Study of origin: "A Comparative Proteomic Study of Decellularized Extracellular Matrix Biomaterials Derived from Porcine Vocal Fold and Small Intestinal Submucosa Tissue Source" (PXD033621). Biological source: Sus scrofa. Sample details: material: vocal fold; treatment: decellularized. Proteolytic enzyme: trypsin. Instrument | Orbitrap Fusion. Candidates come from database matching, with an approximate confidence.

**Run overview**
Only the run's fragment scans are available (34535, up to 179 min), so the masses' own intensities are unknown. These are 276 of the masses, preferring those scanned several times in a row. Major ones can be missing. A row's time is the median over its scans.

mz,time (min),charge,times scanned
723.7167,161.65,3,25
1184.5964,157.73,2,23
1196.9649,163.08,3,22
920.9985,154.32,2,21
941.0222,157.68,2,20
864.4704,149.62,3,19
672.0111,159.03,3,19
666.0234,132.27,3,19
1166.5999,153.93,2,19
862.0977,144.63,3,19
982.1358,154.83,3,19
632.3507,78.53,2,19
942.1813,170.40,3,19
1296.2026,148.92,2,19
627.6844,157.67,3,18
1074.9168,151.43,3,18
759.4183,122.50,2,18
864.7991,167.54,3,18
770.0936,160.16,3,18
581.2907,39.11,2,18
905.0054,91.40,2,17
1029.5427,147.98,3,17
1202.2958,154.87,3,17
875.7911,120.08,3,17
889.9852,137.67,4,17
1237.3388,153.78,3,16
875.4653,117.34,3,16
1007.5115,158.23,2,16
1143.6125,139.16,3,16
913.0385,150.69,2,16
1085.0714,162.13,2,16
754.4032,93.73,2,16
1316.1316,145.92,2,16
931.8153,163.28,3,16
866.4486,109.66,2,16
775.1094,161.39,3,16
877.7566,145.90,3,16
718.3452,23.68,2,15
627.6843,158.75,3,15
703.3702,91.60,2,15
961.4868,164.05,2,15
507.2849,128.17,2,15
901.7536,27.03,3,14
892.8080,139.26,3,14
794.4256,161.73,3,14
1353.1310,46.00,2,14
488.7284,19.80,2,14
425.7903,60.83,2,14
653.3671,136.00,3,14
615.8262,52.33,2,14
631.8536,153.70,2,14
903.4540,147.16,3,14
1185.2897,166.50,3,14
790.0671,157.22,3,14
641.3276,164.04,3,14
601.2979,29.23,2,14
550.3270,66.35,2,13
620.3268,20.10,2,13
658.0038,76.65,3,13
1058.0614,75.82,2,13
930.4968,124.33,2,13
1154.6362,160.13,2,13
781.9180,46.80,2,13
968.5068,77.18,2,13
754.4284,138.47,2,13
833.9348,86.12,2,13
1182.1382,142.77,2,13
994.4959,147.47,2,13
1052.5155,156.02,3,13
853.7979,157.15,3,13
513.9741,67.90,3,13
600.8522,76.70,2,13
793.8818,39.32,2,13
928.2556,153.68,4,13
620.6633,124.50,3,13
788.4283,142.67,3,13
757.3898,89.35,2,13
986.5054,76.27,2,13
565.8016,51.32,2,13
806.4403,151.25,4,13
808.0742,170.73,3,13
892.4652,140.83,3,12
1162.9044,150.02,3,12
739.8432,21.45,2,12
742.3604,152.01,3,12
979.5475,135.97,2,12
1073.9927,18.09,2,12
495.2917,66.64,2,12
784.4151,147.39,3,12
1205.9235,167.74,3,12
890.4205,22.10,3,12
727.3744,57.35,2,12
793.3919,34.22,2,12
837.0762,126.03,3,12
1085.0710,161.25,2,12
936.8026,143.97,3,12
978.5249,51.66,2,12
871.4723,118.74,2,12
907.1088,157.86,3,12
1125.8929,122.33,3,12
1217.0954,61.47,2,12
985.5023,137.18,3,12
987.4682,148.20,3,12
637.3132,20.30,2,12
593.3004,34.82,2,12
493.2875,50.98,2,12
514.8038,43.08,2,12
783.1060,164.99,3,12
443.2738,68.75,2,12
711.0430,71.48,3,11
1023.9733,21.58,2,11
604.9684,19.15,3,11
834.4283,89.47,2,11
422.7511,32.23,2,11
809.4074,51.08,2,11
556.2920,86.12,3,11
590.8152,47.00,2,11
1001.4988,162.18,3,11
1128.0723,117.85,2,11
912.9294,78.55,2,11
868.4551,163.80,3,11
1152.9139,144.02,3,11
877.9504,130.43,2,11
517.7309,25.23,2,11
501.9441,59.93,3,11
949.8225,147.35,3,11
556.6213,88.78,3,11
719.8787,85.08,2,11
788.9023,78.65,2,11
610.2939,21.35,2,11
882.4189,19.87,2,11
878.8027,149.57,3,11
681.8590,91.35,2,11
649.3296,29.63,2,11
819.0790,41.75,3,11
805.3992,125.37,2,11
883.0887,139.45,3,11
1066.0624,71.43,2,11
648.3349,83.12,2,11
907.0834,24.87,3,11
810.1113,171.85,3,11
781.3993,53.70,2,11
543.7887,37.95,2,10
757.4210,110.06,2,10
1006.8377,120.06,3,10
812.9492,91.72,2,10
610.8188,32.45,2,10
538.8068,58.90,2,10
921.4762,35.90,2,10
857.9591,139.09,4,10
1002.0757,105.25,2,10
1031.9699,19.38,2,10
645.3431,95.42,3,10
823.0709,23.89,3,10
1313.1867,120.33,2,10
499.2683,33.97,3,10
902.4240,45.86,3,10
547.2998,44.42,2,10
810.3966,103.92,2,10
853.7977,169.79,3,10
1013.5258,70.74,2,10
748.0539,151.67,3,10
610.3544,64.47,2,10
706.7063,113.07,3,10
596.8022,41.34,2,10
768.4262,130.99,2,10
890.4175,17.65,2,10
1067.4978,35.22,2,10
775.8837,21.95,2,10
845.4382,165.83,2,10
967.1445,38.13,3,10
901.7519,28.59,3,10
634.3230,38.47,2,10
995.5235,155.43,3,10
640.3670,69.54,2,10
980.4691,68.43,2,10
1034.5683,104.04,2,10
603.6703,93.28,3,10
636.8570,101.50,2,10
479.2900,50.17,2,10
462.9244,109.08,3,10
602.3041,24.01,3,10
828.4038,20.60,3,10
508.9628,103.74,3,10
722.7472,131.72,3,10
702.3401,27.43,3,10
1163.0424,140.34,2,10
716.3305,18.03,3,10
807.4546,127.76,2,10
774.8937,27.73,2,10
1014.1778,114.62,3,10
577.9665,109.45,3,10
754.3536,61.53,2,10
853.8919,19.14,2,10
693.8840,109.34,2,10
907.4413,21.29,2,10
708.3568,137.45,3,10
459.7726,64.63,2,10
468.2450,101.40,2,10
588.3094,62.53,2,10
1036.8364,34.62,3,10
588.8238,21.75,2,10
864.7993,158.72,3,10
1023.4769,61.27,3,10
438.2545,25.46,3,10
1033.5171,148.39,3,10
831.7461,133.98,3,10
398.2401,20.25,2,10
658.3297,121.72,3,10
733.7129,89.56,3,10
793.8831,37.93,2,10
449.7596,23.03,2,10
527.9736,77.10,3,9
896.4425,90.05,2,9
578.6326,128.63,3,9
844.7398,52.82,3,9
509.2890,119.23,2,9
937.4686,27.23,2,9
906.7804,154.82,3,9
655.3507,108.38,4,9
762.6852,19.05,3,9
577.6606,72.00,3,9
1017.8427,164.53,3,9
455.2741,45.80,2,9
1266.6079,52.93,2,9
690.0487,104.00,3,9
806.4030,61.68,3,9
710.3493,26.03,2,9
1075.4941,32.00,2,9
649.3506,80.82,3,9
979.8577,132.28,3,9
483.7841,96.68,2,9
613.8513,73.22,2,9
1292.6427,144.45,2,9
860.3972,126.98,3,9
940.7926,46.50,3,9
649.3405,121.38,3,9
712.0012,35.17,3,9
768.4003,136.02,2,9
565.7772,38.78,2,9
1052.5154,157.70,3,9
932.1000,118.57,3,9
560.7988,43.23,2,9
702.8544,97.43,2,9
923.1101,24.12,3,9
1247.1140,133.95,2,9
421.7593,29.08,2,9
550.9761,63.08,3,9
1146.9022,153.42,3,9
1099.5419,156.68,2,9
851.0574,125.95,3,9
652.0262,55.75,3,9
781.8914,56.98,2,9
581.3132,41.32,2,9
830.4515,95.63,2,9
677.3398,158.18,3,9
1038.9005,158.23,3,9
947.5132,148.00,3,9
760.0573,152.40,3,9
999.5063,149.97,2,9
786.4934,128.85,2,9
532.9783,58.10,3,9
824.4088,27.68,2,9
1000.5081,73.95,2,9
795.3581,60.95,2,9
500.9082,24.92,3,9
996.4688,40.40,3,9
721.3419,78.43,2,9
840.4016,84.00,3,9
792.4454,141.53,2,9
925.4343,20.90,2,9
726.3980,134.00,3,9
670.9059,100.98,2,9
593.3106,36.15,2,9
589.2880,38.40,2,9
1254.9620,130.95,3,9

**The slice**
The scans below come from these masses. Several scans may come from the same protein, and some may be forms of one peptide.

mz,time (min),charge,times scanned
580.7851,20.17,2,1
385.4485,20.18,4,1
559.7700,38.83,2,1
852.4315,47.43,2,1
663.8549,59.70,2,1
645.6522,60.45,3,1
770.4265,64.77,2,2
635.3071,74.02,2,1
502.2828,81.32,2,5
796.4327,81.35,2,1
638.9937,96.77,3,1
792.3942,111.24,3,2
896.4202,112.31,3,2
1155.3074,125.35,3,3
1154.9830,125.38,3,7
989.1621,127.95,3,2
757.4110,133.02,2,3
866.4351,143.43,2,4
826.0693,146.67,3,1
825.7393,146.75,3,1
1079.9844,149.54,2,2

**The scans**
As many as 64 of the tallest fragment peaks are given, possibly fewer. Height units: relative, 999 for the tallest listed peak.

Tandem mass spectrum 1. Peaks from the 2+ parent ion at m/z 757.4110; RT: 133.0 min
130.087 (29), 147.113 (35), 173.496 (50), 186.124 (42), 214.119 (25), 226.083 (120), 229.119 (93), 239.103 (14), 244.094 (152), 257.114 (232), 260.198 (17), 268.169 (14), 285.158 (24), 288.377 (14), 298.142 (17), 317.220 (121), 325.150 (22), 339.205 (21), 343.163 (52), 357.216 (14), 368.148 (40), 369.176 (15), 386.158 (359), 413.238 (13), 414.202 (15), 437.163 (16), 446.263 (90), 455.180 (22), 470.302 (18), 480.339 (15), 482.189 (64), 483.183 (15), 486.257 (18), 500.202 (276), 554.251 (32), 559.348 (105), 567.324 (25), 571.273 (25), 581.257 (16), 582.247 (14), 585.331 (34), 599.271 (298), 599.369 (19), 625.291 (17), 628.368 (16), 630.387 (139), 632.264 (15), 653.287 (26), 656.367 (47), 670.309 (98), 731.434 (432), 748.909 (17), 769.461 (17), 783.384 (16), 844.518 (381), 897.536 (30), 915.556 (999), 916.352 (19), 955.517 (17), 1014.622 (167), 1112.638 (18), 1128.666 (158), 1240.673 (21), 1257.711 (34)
Peptide: AAANGDVAKVEDLLK
Estimated confidence: very likely
Ion assignments: 130.087 [y1-NH3+]; 147.113 [y1+]; 186.124 [a3+]; 214.119 [b3+]; 229.119 [int(VE)]; 260.198 [y2+]; 339.205 [int(KVE-H2O)]; 343.163 [int(GDVA)]; 357.216 [int(KVE)]; 470.302 [y4-H2O+]; 483.183 [b6-NH3+]; 500.202 [b6+]; 571.273 [b12++]; 582.247 [b7-NH3+]; 585.331 [y11-NH3++]; 599.271 [b7+]; 653.287 [b8-NH3+]; 670.309 [b8+]; 748.909 [prec-NH3++]; 844.518 [y7+]; 897.536 [y8-H2O+]; 915.556 [y8+]; 1014.622 [y9+]; 1112.638 [y10-NH3+]

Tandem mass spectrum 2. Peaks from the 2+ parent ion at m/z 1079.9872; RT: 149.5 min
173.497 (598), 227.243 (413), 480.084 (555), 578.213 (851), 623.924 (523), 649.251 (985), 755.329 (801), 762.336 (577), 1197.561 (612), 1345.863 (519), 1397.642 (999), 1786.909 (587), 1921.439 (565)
Peptide: (fo)-TAFDDAIAELDTLNEDSYK
Estimated confidence: long shot
Ion assignments: 578.213 [b5+]; 649.251 [b6+]; 755.329 [y6+]; 762.336 [b7+]; 1197.561 [y10+]; 1397.642 [y12+]

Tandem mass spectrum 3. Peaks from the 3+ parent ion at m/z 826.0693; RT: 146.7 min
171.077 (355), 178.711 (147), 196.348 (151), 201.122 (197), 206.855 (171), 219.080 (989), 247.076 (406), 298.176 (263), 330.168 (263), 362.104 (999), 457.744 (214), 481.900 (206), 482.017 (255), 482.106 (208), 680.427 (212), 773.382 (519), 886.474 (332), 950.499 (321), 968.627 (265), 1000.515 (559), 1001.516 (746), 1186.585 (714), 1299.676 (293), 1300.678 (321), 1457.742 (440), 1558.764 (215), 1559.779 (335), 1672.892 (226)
Peptide: no confident match

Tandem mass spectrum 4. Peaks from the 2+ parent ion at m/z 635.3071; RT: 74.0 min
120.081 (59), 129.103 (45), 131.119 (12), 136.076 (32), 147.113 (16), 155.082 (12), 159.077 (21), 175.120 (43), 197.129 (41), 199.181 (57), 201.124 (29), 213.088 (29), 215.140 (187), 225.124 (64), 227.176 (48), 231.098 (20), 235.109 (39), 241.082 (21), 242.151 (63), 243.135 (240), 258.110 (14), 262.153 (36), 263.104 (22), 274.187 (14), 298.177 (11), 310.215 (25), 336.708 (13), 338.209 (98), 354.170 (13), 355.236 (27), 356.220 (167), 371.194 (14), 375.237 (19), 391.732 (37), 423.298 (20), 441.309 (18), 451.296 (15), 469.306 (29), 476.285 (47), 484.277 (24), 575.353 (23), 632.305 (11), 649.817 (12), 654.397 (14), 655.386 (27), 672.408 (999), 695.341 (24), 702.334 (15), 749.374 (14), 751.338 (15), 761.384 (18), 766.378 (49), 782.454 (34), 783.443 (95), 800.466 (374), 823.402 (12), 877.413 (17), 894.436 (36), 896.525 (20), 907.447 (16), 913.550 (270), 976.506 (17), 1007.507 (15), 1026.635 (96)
Peptide: DFIQAYEEVR
Estimated confidence: very likely
Ion assignments: 120.081 [immonium F]; 136.076 [immonium Y]; 175.120 [y1+]; 235.109 [a2+]; 263.104 [b2+]; 274.187 [y2+]; 695.341 [y5+]; 766.378 [y6+]; 877.413 [y7-NH3+]; 894.436 [y7+]
Another precursor seems to contribute: ELLLQPVTISR, charge 2, m/z 634.88; its peaks: 243.135 [b2+]; 262.153 [y2+]; 356.220 [b3+]; 375.237 [y3+]; 469.306 [b4+]; 476.285 [y4+]; 575.353 [y5+]; 672.408 [y6+]; 800.466 [y7+]; 913.550 [y8+]; 1026.635 [y9+]

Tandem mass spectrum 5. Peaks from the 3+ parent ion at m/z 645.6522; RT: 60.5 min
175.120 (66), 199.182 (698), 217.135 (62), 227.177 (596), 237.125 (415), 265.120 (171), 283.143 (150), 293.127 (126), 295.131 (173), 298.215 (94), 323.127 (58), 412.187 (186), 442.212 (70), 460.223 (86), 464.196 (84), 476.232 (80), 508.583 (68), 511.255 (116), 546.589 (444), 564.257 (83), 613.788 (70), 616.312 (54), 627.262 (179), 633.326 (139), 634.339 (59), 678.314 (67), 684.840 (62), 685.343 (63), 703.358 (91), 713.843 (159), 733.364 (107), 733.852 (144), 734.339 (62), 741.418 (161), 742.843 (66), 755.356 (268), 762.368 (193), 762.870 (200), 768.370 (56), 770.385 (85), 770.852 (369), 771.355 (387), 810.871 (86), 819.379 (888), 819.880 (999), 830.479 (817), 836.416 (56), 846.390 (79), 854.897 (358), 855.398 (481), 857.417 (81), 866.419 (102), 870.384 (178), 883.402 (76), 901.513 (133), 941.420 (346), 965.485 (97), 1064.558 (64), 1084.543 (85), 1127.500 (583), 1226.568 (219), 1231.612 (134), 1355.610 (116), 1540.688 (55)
Peptide: LLAPGQEVWADKYC(cm)QR
Estimated confidence: near certain
Ion assignments: 175.120 [y1+]; 199.182 [a2+]; 227.177 [b2+]; 283.143 [int(PGQ)]; 298.215 [b3+]; 412.187 [int(PGQE)]; 464.196 [y3+]; 511.255 [int(PGQEV)]; 546.589 [y13+++]; 564.257 [y8++]; 613.788 [y9++]; 627.262 [y4+]; 678.314 [y10++]; 755.356 [y5+]; 770.852 [y12++]; 771.355 [y12++ M+1]; 810.871 [y13-NH3++]; 819.379 [y13++]; 819.880 [y13++ M+1]; 846.390 [y14-NH3++]; 854.897 [y14++]; 855.398 [y14++ M+1]; 870.384 [y6+]; 941.420 [y7+]; 1127.500 [y8+]; 1226.568 [y9+]; 1355.610 [y10+]; 1540.688 [y12+]

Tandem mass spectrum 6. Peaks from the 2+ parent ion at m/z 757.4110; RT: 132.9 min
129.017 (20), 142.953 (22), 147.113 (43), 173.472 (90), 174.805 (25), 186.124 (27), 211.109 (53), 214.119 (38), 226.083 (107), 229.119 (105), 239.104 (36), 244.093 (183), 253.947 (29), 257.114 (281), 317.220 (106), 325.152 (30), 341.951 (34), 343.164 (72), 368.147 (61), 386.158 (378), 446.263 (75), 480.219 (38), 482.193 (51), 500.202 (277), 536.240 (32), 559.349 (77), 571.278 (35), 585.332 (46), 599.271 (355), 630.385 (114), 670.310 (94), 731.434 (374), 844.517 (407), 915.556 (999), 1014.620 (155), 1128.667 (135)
The same precursor as scan 1 and at about the same time. Shared peaks include that scan's b6+, b7+, b8+, b12++, y1+, y7+, y8+ and y9+.
Peptide: AAANGDVAKVEDLLK
Estimated confidence: very likely
Ion assignments: 147.113 [y1+]; 186.124 [a3+]; 211.109 [int(VE-H2O)]; 214.119 [b3+]; 229.119 [int(VE)]; 343.164 [int(GDVA)]; 482.193 [b6-H2O+]; 500.202 [b6+]; 571.278 [b12++]; 585.332 [y11-NH3++]; 599.271 [b7+]; 670.310 [b8+]; 844.517 [y7+]; 915.556 [y8+]; 1014.620 [y9+]

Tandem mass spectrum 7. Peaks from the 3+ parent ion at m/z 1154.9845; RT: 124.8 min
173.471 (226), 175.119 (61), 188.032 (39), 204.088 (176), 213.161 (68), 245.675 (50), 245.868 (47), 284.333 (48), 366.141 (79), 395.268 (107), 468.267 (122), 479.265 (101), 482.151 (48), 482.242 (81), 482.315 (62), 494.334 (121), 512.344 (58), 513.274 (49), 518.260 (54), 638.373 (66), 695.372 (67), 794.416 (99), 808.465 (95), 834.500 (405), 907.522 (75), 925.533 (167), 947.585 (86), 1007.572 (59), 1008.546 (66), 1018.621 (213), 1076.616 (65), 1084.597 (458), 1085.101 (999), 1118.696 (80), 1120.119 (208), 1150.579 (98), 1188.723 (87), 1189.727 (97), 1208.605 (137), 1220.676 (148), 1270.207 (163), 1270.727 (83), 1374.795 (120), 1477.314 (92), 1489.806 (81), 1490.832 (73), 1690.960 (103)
Peptide: LVVTVADQVVSLAPGPQVTVDGEAVALPVAVGHVR
Estimated confidence: very likely
Ion assignments: 175.119 [y1+]; 213.161 [b2+]; 395.268 [b4-H2O+]; 468.267 [y4+]; 479.265 [int(PGPQV)]; 494.334 [b5-H2O+]; 512.344 [b5+]; 638.373 [y6+]; 808.465 [b8-H2O+]; 834.500 [y8+]; 907.522 [b9-H2O+]; 925.533 [b9+]; 947.585 [y9+]; 1007.572 [y20++]; 1018.621 [y10+]; 1084.597 [y22++]; 1085.101 [y22++ M+1]; 1120.119 [y23++]; 1188.723 [y12+]; 1189.727 [y12+ M+1]; 1374.795 [y14+]; 1489.806 [y15+]

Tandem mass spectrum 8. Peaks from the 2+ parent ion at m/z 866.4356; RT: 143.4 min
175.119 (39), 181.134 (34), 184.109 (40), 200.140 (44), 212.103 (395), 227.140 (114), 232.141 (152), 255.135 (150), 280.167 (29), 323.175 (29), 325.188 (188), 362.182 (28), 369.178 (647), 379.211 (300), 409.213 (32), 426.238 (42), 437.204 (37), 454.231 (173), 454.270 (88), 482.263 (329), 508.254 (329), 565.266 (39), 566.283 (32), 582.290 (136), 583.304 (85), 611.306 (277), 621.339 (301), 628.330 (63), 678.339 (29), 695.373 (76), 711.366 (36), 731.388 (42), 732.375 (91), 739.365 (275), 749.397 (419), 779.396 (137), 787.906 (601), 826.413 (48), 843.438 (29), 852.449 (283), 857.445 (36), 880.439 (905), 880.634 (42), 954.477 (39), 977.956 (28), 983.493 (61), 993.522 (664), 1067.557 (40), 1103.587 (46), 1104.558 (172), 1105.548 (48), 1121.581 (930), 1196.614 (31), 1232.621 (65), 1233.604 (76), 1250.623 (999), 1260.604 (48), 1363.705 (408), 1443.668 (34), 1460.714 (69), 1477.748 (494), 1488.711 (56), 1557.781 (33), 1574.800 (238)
Peptide: none found

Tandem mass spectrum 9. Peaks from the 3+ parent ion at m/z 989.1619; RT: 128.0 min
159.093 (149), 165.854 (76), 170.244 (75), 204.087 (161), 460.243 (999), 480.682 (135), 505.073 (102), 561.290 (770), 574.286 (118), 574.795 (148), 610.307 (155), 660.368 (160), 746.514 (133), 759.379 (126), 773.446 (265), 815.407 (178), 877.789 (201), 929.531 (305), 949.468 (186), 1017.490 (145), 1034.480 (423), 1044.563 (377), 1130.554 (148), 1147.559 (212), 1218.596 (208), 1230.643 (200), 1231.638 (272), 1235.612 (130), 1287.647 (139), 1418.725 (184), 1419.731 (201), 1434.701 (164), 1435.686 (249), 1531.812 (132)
Peptide: ILGQEGDASYLASEISTWDGVIVTPSEK
Estimated confidence: very likely
Ion assignments: 159.093 [immonium W]; 460.243 [y4+]; 561.290 [y5+]; 660.368 [y6+]; 773.446 [y7+]; 929.531 [y9+]; 1034.480 [b10+]; 1044.563 [y10+]; 1130.554 [b11-NH3+]; 1147.559 [b11+]; 1218.596 [b12+]; 1230.643 [y11+]; 1231.638 [y11+ M+1]; 1418.725 [y13+]; 1419.731 [y13+ M+1]; 1434.701 [b14+]; 1531.812 [y14+]

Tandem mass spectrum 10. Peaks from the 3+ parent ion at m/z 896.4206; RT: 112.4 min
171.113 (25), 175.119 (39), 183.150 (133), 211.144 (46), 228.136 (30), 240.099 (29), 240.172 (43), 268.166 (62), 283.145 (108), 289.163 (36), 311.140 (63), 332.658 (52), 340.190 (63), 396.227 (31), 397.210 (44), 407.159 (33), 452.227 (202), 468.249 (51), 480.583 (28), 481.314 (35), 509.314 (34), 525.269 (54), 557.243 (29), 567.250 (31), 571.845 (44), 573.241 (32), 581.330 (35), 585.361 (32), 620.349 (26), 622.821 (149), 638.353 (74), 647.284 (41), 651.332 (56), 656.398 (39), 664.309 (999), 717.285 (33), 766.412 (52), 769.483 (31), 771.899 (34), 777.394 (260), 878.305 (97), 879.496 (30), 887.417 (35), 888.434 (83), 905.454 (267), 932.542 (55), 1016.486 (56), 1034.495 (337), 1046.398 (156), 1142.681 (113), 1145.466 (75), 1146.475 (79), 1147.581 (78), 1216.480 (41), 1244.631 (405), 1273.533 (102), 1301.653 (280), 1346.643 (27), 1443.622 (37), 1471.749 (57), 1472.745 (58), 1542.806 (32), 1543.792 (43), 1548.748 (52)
Peptide: YFYDQC(cm)PAVAGLGPIEQLPDYNR
Estimated confidence: near certain
Ion assignments: 171.113 [int(AV)]; 175.119 [y1+]; 183.150 [int(PI-CO)]; 211.144 [int(PI)]; 228.136 [int(VAG)]; 268.166 [int(PAV)]; 283.145 [a2+]; 289.163 [y2+]; 311.140 [b2+]; 332.658 [y5++]; 340.190 [int(PIE)]; 396.227 [int(PAVAG)]; 397.210 [int(GPIE)]; 407.159 [int(YDQ)]; 452.227 [y3+]; 468.249 [int(PIEQ)]; 509.314 [int(PAVAGL)]; 567.250 [y4+]; 581.330 [int(PIEQL)]; 622.821 [y10++]; 647.284 [y5-NH3+]; 651.332 [y11++]; 664.309 [y5+]; 717.285 [b5+]; 771.899 [y14++]; 777.394 [y6+]; 878.305 [b6+]; 888.434 [y7-NH3+]; 905.454 [y7+]; 1016.486 [y8-H2O+]; 1034.495 [y8+]; 1046.398 [b8+]; 1145.466 [b9+]; 1146.475 [b9+ M+1]; 1147.581 [y9+]; 1244.631 [y10+]; 1273.533 [b11+]; 1301.653 [y11+]; 1443.622 [b13+]; 1471.749 [y13+]; 1472.745 [y13+ M+1]; 1542.806 [y14+]

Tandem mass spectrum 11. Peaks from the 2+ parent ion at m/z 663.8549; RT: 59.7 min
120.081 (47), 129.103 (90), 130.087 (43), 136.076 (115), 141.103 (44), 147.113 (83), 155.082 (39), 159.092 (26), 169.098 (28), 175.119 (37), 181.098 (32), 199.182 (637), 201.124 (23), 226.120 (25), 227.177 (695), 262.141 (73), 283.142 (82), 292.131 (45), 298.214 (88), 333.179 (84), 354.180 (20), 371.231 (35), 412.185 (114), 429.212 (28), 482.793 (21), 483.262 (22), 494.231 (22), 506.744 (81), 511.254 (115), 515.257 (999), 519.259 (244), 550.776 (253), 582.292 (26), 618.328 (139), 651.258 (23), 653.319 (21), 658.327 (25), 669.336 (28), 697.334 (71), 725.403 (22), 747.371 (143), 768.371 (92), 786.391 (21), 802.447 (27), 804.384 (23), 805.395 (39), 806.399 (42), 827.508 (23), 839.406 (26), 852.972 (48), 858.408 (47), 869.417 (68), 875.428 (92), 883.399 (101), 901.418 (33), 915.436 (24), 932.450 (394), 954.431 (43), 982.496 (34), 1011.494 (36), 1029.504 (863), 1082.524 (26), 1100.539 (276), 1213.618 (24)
Compared with scan 5, the neutral mass is about 608.24 Da lighter. Recurring here: scan 5's b2+ and b3+. Moved by the same mass: scan 5's y5+ to 147.113 (y1+ here), y6+ to 262.141 (y2+ here), y7+ to 333.179 (y3+ here), y8+ to 519.259 (y4+ here), y9+ to 618.328 (y5+ here).
Peptide: LLAPGQEVWADK
Estimated confidence: near certain
Ion assignments: 129.103 [y1-H2O+]; 130.087 [y1-NH3+]; 141.103 [int(AP-CO)]; 147.113 [y1+]; 155.082 [int(PG)]; 159.092 [immonium W]; 169.098 [int(AP)]; 199.182 [a2+]; 226.120 [int(APG)]; 227.177 [b2+]; 262.141 [y2+]; 283.142 [int(PGQ)]; 298.214 [b3+]; 333.179 [y3+]; 354.180 [int(APGQ)]; 412.185 [int(PGQE)]; 429.212 [y7-H2O++]; 506.744 [y9-NH3++]; 511.254 [int(PGQEV)]; 515.257 [y9++]; 519.259 [y4+]; 550.776 [y10++]; 618.328 [y5+]; 697.334 [int(PGQEVW)]; 747.371 [y6+]; 858.408 [y7-NH3+]; 875.428 [y7+]; 932.450 [y8+]; 1011.494 [y9-H2O+]; 1029.504 [y9+]; 1082.524 [y10-H2O+]; 1100.539 [y10+]; 1213.618 [y11+]

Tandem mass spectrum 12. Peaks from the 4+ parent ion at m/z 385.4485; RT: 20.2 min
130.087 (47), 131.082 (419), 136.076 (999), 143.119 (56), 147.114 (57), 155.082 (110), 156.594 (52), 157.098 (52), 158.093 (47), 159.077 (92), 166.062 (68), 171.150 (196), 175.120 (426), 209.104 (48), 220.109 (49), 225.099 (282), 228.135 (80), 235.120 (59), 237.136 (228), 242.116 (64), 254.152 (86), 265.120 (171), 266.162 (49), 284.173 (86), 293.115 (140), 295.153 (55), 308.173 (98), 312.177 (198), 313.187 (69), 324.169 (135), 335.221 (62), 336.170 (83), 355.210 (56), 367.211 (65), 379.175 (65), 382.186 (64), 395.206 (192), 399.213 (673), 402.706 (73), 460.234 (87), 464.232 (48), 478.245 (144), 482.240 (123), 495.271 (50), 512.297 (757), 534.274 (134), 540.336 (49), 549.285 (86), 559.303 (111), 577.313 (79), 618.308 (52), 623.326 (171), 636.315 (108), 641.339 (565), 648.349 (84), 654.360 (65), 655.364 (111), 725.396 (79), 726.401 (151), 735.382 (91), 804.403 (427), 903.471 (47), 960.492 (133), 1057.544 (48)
Peptide: SAVHSPGVYELSHR
Estimated confidence: near certain
Ion assignments: 131.082 [a2+]; 136.076 [immonium Y]; 155.082 [int(PG)]; 156.594 [y2++]; 157.098 [int(GV)]; 158.093 [y1-NH3+]; 159.077 [b2+]; 175.120 [y1+]; 225.099 [int(HS)]; 237.136 [int(VH)]; 242.116 [int(SPG)]; 254.152 [int(PGV)]; 265.120 [int(YE-CO)]; 293.115 [int(YE)]; 295.153 [y2-NH3+]; 308.173 [int(AVH)]; 312.177 [y2+]; 324.169 [int(VHS)]; 367.211 [a4+]; 379.175 [int(HSPG)]; 382.186 [y3-NH3+]; 395.206 [b4+]; 399.213 [y3+]; 402.706 [y6++]; 464.232 [b5-H2O+]; 482.240 [b5+]; 495.271 [y4-NH3+]; 512.297 [y4+]; 618.308 [b7-H2O+]; 623.326 [y5-H2O+]; 636.315 [b7+]; 641.339 [y5+]; 735.382 [b8+]; 804.403 [y6+]; 903.471 [y7+]; 960.492 [y8+]; 1057.544 [y9+]

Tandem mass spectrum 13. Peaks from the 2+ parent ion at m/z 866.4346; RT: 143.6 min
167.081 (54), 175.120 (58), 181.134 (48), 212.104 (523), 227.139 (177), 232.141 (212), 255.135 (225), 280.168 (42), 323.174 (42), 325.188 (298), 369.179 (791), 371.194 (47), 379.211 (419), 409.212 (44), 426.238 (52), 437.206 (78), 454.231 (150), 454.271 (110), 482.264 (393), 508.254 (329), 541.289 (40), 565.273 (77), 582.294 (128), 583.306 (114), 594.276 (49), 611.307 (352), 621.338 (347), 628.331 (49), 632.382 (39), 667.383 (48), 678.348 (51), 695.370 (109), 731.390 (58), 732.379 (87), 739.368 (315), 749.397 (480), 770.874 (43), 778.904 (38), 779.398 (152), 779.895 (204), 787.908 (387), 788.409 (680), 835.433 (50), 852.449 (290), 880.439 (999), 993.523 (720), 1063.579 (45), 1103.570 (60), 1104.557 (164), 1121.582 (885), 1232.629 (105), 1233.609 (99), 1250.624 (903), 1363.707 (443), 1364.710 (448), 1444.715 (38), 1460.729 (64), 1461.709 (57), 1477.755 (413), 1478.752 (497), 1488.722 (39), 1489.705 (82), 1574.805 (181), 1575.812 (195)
Peptide: unidentified

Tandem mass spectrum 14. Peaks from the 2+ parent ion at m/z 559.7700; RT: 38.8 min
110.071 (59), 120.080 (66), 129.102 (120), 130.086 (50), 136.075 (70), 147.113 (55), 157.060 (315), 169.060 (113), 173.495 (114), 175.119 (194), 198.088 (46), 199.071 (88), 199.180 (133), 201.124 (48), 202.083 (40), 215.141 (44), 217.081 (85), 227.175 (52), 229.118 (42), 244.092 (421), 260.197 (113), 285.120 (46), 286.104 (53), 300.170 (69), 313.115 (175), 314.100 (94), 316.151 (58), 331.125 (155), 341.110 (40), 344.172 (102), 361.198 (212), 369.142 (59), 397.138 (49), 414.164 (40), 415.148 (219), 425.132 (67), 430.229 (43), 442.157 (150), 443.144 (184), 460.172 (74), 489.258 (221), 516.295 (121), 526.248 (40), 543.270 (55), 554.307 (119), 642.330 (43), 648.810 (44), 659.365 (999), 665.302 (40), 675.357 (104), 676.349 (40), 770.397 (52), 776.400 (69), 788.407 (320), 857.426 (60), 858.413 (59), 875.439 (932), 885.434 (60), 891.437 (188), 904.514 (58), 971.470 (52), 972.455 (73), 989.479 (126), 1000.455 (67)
Peptide: (fo)-QSSEAEIQAK
Estimated confidence: very likely
Ion assignments: 129.102 [y1-H2O+]; 130.086 [y1-NH3+]; 147.113 [y1+]; 157.060 [b1+]; 199.071 [int(SE-H2O)]; 201.124 [y2-NH3+]; 217.081 [int(SE)]; 244.092 [b2+]; 313.115 [b3-H2O+]; 314.100 [b3-NH3+]; 331.125 [b3+]; 442.157 [b4-H2O+]; 443.144 [b4-NH3+]; 460.172 [b4+]; 659.365 [y6+]; 770.397 [y7-H2O+]; 788.407 [y7+]; 857.426 [y8-H2O+]; 858.413 [y8-NH3+]; 875.439 [y8+]

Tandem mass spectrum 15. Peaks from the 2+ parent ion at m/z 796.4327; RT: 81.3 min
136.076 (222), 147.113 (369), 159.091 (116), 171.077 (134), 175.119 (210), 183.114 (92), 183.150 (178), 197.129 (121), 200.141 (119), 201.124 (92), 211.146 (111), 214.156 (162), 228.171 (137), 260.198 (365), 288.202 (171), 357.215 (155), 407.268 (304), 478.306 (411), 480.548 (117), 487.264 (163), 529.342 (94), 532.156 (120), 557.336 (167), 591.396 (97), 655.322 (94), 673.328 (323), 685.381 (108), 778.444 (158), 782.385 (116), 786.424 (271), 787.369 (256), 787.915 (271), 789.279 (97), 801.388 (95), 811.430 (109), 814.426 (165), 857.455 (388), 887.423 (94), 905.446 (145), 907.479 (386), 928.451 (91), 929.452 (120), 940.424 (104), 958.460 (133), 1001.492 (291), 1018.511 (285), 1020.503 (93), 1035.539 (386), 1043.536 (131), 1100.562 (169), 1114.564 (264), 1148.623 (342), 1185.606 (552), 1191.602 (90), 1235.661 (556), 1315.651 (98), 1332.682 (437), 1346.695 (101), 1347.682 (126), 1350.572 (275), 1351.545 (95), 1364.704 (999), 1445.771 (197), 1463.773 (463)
Peptide: RLPS(fo)LSEM(ox)RAFLK
Estimated confidence: long shot
Not ruled out: RLPSLS(fo)EM(ox)RAFLK (long shot)
Ion assignments under the best match: 147.113 [y1+]; 260.198 [y2+]; 407.268 [y3+]; 478.306 [y4+]; 787.915 [prec-NH3++]; 811.430 [b7+]; 958.460 [b8+]; 1114.564 [b9+]; 1185.606 [b10+]; 1315.651 [b11-NH3+]; 1332.682 [b11+]; 1445.771 [b12+]

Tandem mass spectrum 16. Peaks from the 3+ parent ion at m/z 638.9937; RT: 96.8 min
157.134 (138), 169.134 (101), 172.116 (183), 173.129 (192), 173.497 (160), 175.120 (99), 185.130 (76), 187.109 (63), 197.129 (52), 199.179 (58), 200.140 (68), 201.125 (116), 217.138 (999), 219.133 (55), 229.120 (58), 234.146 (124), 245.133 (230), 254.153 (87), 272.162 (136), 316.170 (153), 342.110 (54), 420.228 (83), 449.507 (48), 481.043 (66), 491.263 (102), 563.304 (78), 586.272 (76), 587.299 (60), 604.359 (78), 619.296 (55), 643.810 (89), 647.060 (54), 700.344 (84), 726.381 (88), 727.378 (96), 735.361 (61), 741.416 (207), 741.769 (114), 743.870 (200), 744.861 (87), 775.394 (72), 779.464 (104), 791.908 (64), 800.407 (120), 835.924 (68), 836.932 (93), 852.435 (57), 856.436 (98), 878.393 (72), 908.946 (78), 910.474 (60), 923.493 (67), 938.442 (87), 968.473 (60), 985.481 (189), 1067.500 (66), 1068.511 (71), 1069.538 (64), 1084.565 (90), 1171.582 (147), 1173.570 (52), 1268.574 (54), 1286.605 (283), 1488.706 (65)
Peptide: MIALSIDSVEDHLAWSK
Estimated confidence: near certain
Ion assignments: 157.134 [int(IA-CO)]; 173.129 [int(LS-CO)]; 185.130 [int(IA)]; 187.109 [int(SV)]; 201.125 [int(LS)]; 217.138 [a2+]; 229.120 [int(ID)]; 234.146 [y2+]; 245.133 [b2+]; 254.153 [int(ALS-H2O)]; 272.162 [int(ALS)]; 316.170 [b3+]; 420.228 [y3+]; 491.263 [y4+]; 643.810 [y11++]; 700.344 [y12++]; 726.381 [b7-H2O+]; 735.361 [y13-NH3++]; 741.416 [y6+]; 743.870 [y13++]; 800.407 [y14++]; 835.924 [y15++]; 856.436 [y7+]; 985.481 [y8+]; 1171.582 [y10+]; 1286.605 [y11+]

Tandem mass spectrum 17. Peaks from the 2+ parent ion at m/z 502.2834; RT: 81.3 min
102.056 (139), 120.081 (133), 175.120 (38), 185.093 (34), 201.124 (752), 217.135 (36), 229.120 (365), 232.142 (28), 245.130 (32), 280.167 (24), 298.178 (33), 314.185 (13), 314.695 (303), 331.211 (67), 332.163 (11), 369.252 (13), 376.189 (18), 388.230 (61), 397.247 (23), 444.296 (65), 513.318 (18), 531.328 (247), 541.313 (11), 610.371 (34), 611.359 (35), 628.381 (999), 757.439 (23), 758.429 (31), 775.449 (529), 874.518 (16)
Peptide: not identified

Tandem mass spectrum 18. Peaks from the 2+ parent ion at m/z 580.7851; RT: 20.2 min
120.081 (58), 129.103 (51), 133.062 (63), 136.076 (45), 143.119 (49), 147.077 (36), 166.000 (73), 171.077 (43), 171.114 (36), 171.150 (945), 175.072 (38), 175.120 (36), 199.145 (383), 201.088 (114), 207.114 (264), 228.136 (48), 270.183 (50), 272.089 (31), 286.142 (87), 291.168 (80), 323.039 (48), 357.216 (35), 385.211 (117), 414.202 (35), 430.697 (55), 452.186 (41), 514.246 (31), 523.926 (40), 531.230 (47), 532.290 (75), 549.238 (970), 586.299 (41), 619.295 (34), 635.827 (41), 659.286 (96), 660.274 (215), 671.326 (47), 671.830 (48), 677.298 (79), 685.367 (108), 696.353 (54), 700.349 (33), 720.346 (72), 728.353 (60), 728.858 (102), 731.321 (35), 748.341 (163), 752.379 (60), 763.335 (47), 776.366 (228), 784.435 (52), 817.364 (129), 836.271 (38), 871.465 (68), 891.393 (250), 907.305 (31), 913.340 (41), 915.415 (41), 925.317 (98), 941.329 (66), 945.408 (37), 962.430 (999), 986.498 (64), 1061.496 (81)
Peptide: VVADVQPC(cm)SGK
Estimated confidence: near certain
Ion assignments: 129.103 [y1-H2O+]; 143.119 [int(VA-CO)]; 171.114 [int(VA)]; 171.150 [a2+]; 199.145 [b2+]; 228.136 [int(VQ)]; 270.183 [b3+]; 286.142 [int(VAD)]; 291.168 [y3+]; 357.216 [a4+]; 385.211 [b4+]; 414.202 [int(ADVQ)]; 452.186 [y4+]; 531.230 [y5-H2O+]; 549.238 [y5+]; 659.286 [y6-H2O+]; 660.274 [y6-NH3+]; 677.298 [y6+]; 776.366 [y7+]; 891.393 [y8+]; 945.408 [y9-NH3+]; 962.430 [y9+]; 1061.496 [y10+]

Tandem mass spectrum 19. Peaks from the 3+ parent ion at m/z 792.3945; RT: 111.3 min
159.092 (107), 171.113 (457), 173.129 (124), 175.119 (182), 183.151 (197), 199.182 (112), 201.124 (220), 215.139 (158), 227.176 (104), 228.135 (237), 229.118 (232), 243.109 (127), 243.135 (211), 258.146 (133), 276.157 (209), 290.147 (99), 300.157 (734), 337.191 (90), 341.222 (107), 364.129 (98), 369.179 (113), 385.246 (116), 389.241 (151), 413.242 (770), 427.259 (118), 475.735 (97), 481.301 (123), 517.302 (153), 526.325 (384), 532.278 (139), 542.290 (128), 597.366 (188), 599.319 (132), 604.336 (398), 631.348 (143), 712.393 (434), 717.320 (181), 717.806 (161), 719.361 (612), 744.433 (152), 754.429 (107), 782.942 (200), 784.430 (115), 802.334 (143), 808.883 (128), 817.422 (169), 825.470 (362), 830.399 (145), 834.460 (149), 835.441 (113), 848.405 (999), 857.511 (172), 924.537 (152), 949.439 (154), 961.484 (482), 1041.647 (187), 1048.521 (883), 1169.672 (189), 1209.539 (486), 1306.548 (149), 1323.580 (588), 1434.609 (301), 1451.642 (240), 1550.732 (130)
Peptide: AVELLADIVQNC(cm)SLEDSQIEK
Estimated confidence: near certain
Ion assignments: 171.113 [b2+]; 173.129 [int(SL-CO)]; 199.182 [int(LL-CO)]; 201.124 [int(SL)]; 215.139 [int(EL-CO)]; 227.176 [int(LL)]; 228.135 [int(VQ)]; 229.118 [int(VE)]; 243.109 [int(QN)]; 243.135 [int(EL)]; 258.146 [y2-H2O+]; 276.157 [y2+]; 300.157 [b3+]; 341.222 [int(IVQ)]; 385.246 [a4+]; 389.241 [y3+]; 413.242 [b4+]; 427.259 [int(ELLA)]; 517.302 [y4+]; 526.325 [b5+]; 597.366 [b6+]; 604.336 [y5+]; 712.393 [b7+]; 717.320 [y12-H2O++]; 717.806 [y12-NH3++]; 719.361 [y6+]; 825.470 [b8+]; 830.399 [y7-H2O+]; 848.405 [y7+]; 924.537 [b9+]; 961.484 [y8+]; 1048.521 [y9+]; 1209.539 [y10+]; 1306.548 [y11-NH3+]; 1323.580 [y11+]; 1434.609 [y12-NH3+]; 1451.642 [y12+]

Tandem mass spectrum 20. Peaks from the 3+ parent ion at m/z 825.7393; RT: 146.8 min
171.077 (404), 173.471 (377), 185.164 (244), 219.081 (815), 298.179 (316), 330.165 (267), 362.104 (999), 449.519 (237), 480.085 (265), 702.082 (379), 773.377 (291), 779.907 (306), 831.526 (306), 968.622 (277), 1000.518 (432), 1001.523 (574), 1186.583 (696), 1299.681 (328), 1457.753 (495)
Peptide: DMDLTEVITGTLWNLSSHDSIK
Estimated confidence: very likely
Ion assignments: 219.081 [a2+]; 362.104 [b3+]; 773.377 [y7+]; 779.907 [y14++]; 1000.518 [y9+]; 1186.583 [y10+]; 1299.681 [y11+]; 1457.753 [y13+]

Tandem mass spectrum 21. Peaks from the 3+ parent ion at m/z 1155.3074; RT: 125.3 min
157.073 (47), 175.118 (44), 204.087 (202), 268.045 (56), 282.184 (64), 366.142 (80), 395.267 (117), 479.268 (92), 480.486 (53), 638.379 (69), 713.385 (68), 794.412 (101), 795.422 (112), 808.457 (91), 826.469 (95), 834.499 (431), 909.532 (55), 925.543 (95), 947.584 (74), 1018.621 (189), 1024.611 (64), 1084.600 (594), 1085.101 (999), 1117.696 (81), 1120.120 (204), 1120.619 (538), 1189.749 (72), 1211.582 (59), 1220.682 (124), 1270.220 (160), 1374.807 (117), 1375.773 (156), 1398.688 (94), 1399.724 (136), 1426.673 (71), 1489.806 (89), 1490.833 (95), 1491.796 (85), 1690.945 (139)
Peptide: LVVTVADQVVSLAPGPQ(deam)VTVDGEAVALPVAVGHVR
Estimated confidence: long shot
Ion assignments: 175.118 [y1+]; 282.184 [int(LAP)]; 395.267 [b4-H2O+]; 638.379 [y6+]; 808.457 [b8-H2O+]; 826.469 [b8+]; 834.499 [y8+]; 925.543 [b9+]; 947.584 [y9+]; 1018.621 [y10+]; 1024.611 [b10+]; 1084.600 [y33+++]; 1085.101 [y22++]; 1117.696 [y11+]; 1120.619 [y23++]; 1220.682 [y25++]; 1270.220 [y26++]; 1374.807 [y14+]; 1375.773 [b14-NH3+]; 1489.806 [y15+]

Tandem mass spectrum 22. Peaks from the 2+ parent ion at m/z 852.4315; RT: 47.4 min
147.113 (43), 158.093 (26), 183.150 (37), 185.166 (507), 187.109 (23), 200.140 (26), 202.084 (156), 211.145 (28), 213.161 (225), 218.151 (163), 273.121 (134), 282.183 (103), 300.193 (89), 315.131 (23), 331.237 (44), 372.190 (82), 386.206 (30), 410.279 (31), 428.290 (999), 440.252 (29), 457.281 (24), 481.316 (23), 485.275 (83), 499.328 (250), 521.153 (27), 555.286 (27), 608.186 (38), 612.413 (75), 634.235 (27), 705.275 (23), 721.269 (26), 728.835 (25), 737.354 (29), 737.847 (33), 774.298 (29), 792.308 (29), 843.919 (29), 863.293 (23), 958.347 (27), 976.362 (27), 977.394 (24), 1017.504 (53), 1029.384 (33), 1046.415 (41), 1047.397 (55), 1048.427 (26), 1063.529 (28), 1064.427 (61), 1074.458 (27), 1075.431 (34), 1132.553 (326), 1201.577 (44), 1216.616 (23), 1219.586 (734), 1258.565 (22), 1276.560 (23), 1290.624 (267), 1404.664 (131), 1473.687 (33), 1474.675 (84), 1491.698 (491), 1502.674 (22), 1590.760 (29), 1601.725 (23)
Peptide: no reliable match

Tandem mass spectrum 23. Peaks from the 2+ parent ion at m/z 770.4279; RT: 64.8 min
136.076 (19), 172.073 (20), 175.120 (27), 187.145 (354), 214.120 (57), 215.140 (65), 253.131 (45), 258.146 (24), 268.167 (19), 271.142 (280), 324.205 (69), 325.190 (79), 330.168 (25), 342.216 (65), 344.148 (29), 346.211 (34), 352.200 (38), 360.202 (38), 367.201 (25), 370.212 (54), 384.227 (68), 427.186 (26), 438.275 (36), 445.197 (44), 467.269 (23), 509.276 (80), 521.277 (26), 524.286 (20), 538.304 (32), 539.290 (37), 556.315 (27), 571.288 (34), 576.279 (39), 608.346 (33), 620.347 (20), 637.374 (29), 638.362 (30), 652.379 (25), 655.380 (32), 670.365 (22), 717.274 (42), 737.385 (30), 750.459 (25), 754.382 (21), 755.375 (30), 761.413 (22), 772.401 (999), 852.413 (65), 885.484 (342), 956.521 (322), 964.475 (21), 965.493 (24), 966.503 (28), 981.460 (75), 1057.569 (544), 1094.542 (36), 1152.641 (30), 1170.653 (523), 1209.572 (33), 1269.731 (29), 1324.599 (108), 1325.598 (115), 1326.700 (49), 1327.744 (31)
Peptide: VNGVLTALPVSEAGGR
Estimated confidence: near certain
Ion assignments: 172.073 [int(NG)]; 175.120 [y1+]; 187.145 [int(LT-CO)]; 214.120 [b2+]; 215.140 [int(LT)]; 253.131 [b3-H2O+]; 271.142 [b3+]; 342.216 [a4+]; 352.200 [b4-H2O+]; 360.202 [y4+]; 370.212 [b4+]; 384.227 [int(NGVL)]; 576.279 [y6+]; 637.374 [b7-H2O+]; 655.380 [b7+]; 750.459 [b8-H2O+]; 754.382 [y8-H2O+]; 755.375 [y8-NH3+]; 772.401 [y8+]; 885.484 [y9+]; 956.521 [y10+]; 1057.569 [y11+]; 1152.641 [y12-H2O+]; 1170.653 [y12+]; 1269.731 [y13+]

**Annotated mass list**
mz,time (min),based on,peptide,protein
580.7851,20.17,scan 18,VVADVQPC(cm)SGK,FCGBP
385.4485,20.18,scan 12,SAVHSPGVYELSHR,FCGBP
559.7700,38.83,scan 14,(fo)-QSSEAEIQAK,PLEC
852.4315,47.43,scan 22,not assigned,-
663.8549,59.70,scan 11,LLAPGQEVWADK,FCGBP
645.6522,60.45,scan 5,LLAPGQEVWADKYC(cm)QR,FCGBP
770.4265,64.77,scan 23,VNGVLTALPVSEAGGR,FCGBP
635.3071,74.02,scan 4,DFIQAYEEVR,PLEC
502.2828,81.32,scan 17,not assigned,-
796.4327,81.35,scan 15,RLPS(fo)LSEM(ox)RAFLK (only a guess),"Myosin XVB (A0A8D1NZI3), if the peptide is right"
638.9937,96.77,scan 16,MIALSIDSVEDHLAWSK,PRDX6
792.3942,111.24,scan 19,AVELLADIVQNC(cm)SLEDSQIEK,UQCRC1
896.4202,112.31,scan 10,YFYDQC(cm)PAVAGLGPIEQLPDYNR,UQCRC1
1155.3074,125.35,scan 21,LVVTVADQVVSLAPGPQ(deam)VTVDGEAVALPVAVGHVR (only a guess),"FCGBP, if the peptide is right"
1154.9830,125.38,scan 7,LVVTVADQVVSLAPGPQVTVDGEAVALPVAVGHVR,FCGBP
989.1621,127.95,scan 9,ILGQEGDASYLASEISTWDGVIVTPSEK,ILF2
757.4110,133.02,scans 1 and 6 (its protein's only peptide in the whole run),AAANGDVAKVEDLLK,MIB1 (rests on one peptide)
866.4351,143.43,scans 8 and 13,not assigned,-
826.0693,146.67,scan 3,not assigned,-
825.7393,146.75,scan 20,DMDLTEVITGTLWNLSSHDSIK,CTNND1
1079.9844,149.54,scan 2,(fo)-TAFDDAIAELDTLNEDSYK (only a guess),"YWHAG, if the peptide is right"

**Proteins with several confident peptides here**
- Scans 4 and 14: 2 peptides of Plectin (PLEC, A0A8D0TKH2). These scans cover residues 15-24 and 1419-1428 of its 4539 residues.
- Scans 5, 7, 11, 12, 18 and 23: 6 peptides of Fc gamma binding protein (FCGBP, A0A8D1ZJ65). These scans cover residues 364-379, 1312-1327, 2064-2098, 2405-2418 and 2431-2441 of its 2559 residues. Scan 21 may belong here too.
- Scans 10 and 19: 2 peptides of Cytochrome b-c1 complex subunit 1, mitochondrial (UQCRC1, A0A4X1T0P2). These scans cover residues 151-171 and 502-524 of its 534 residues.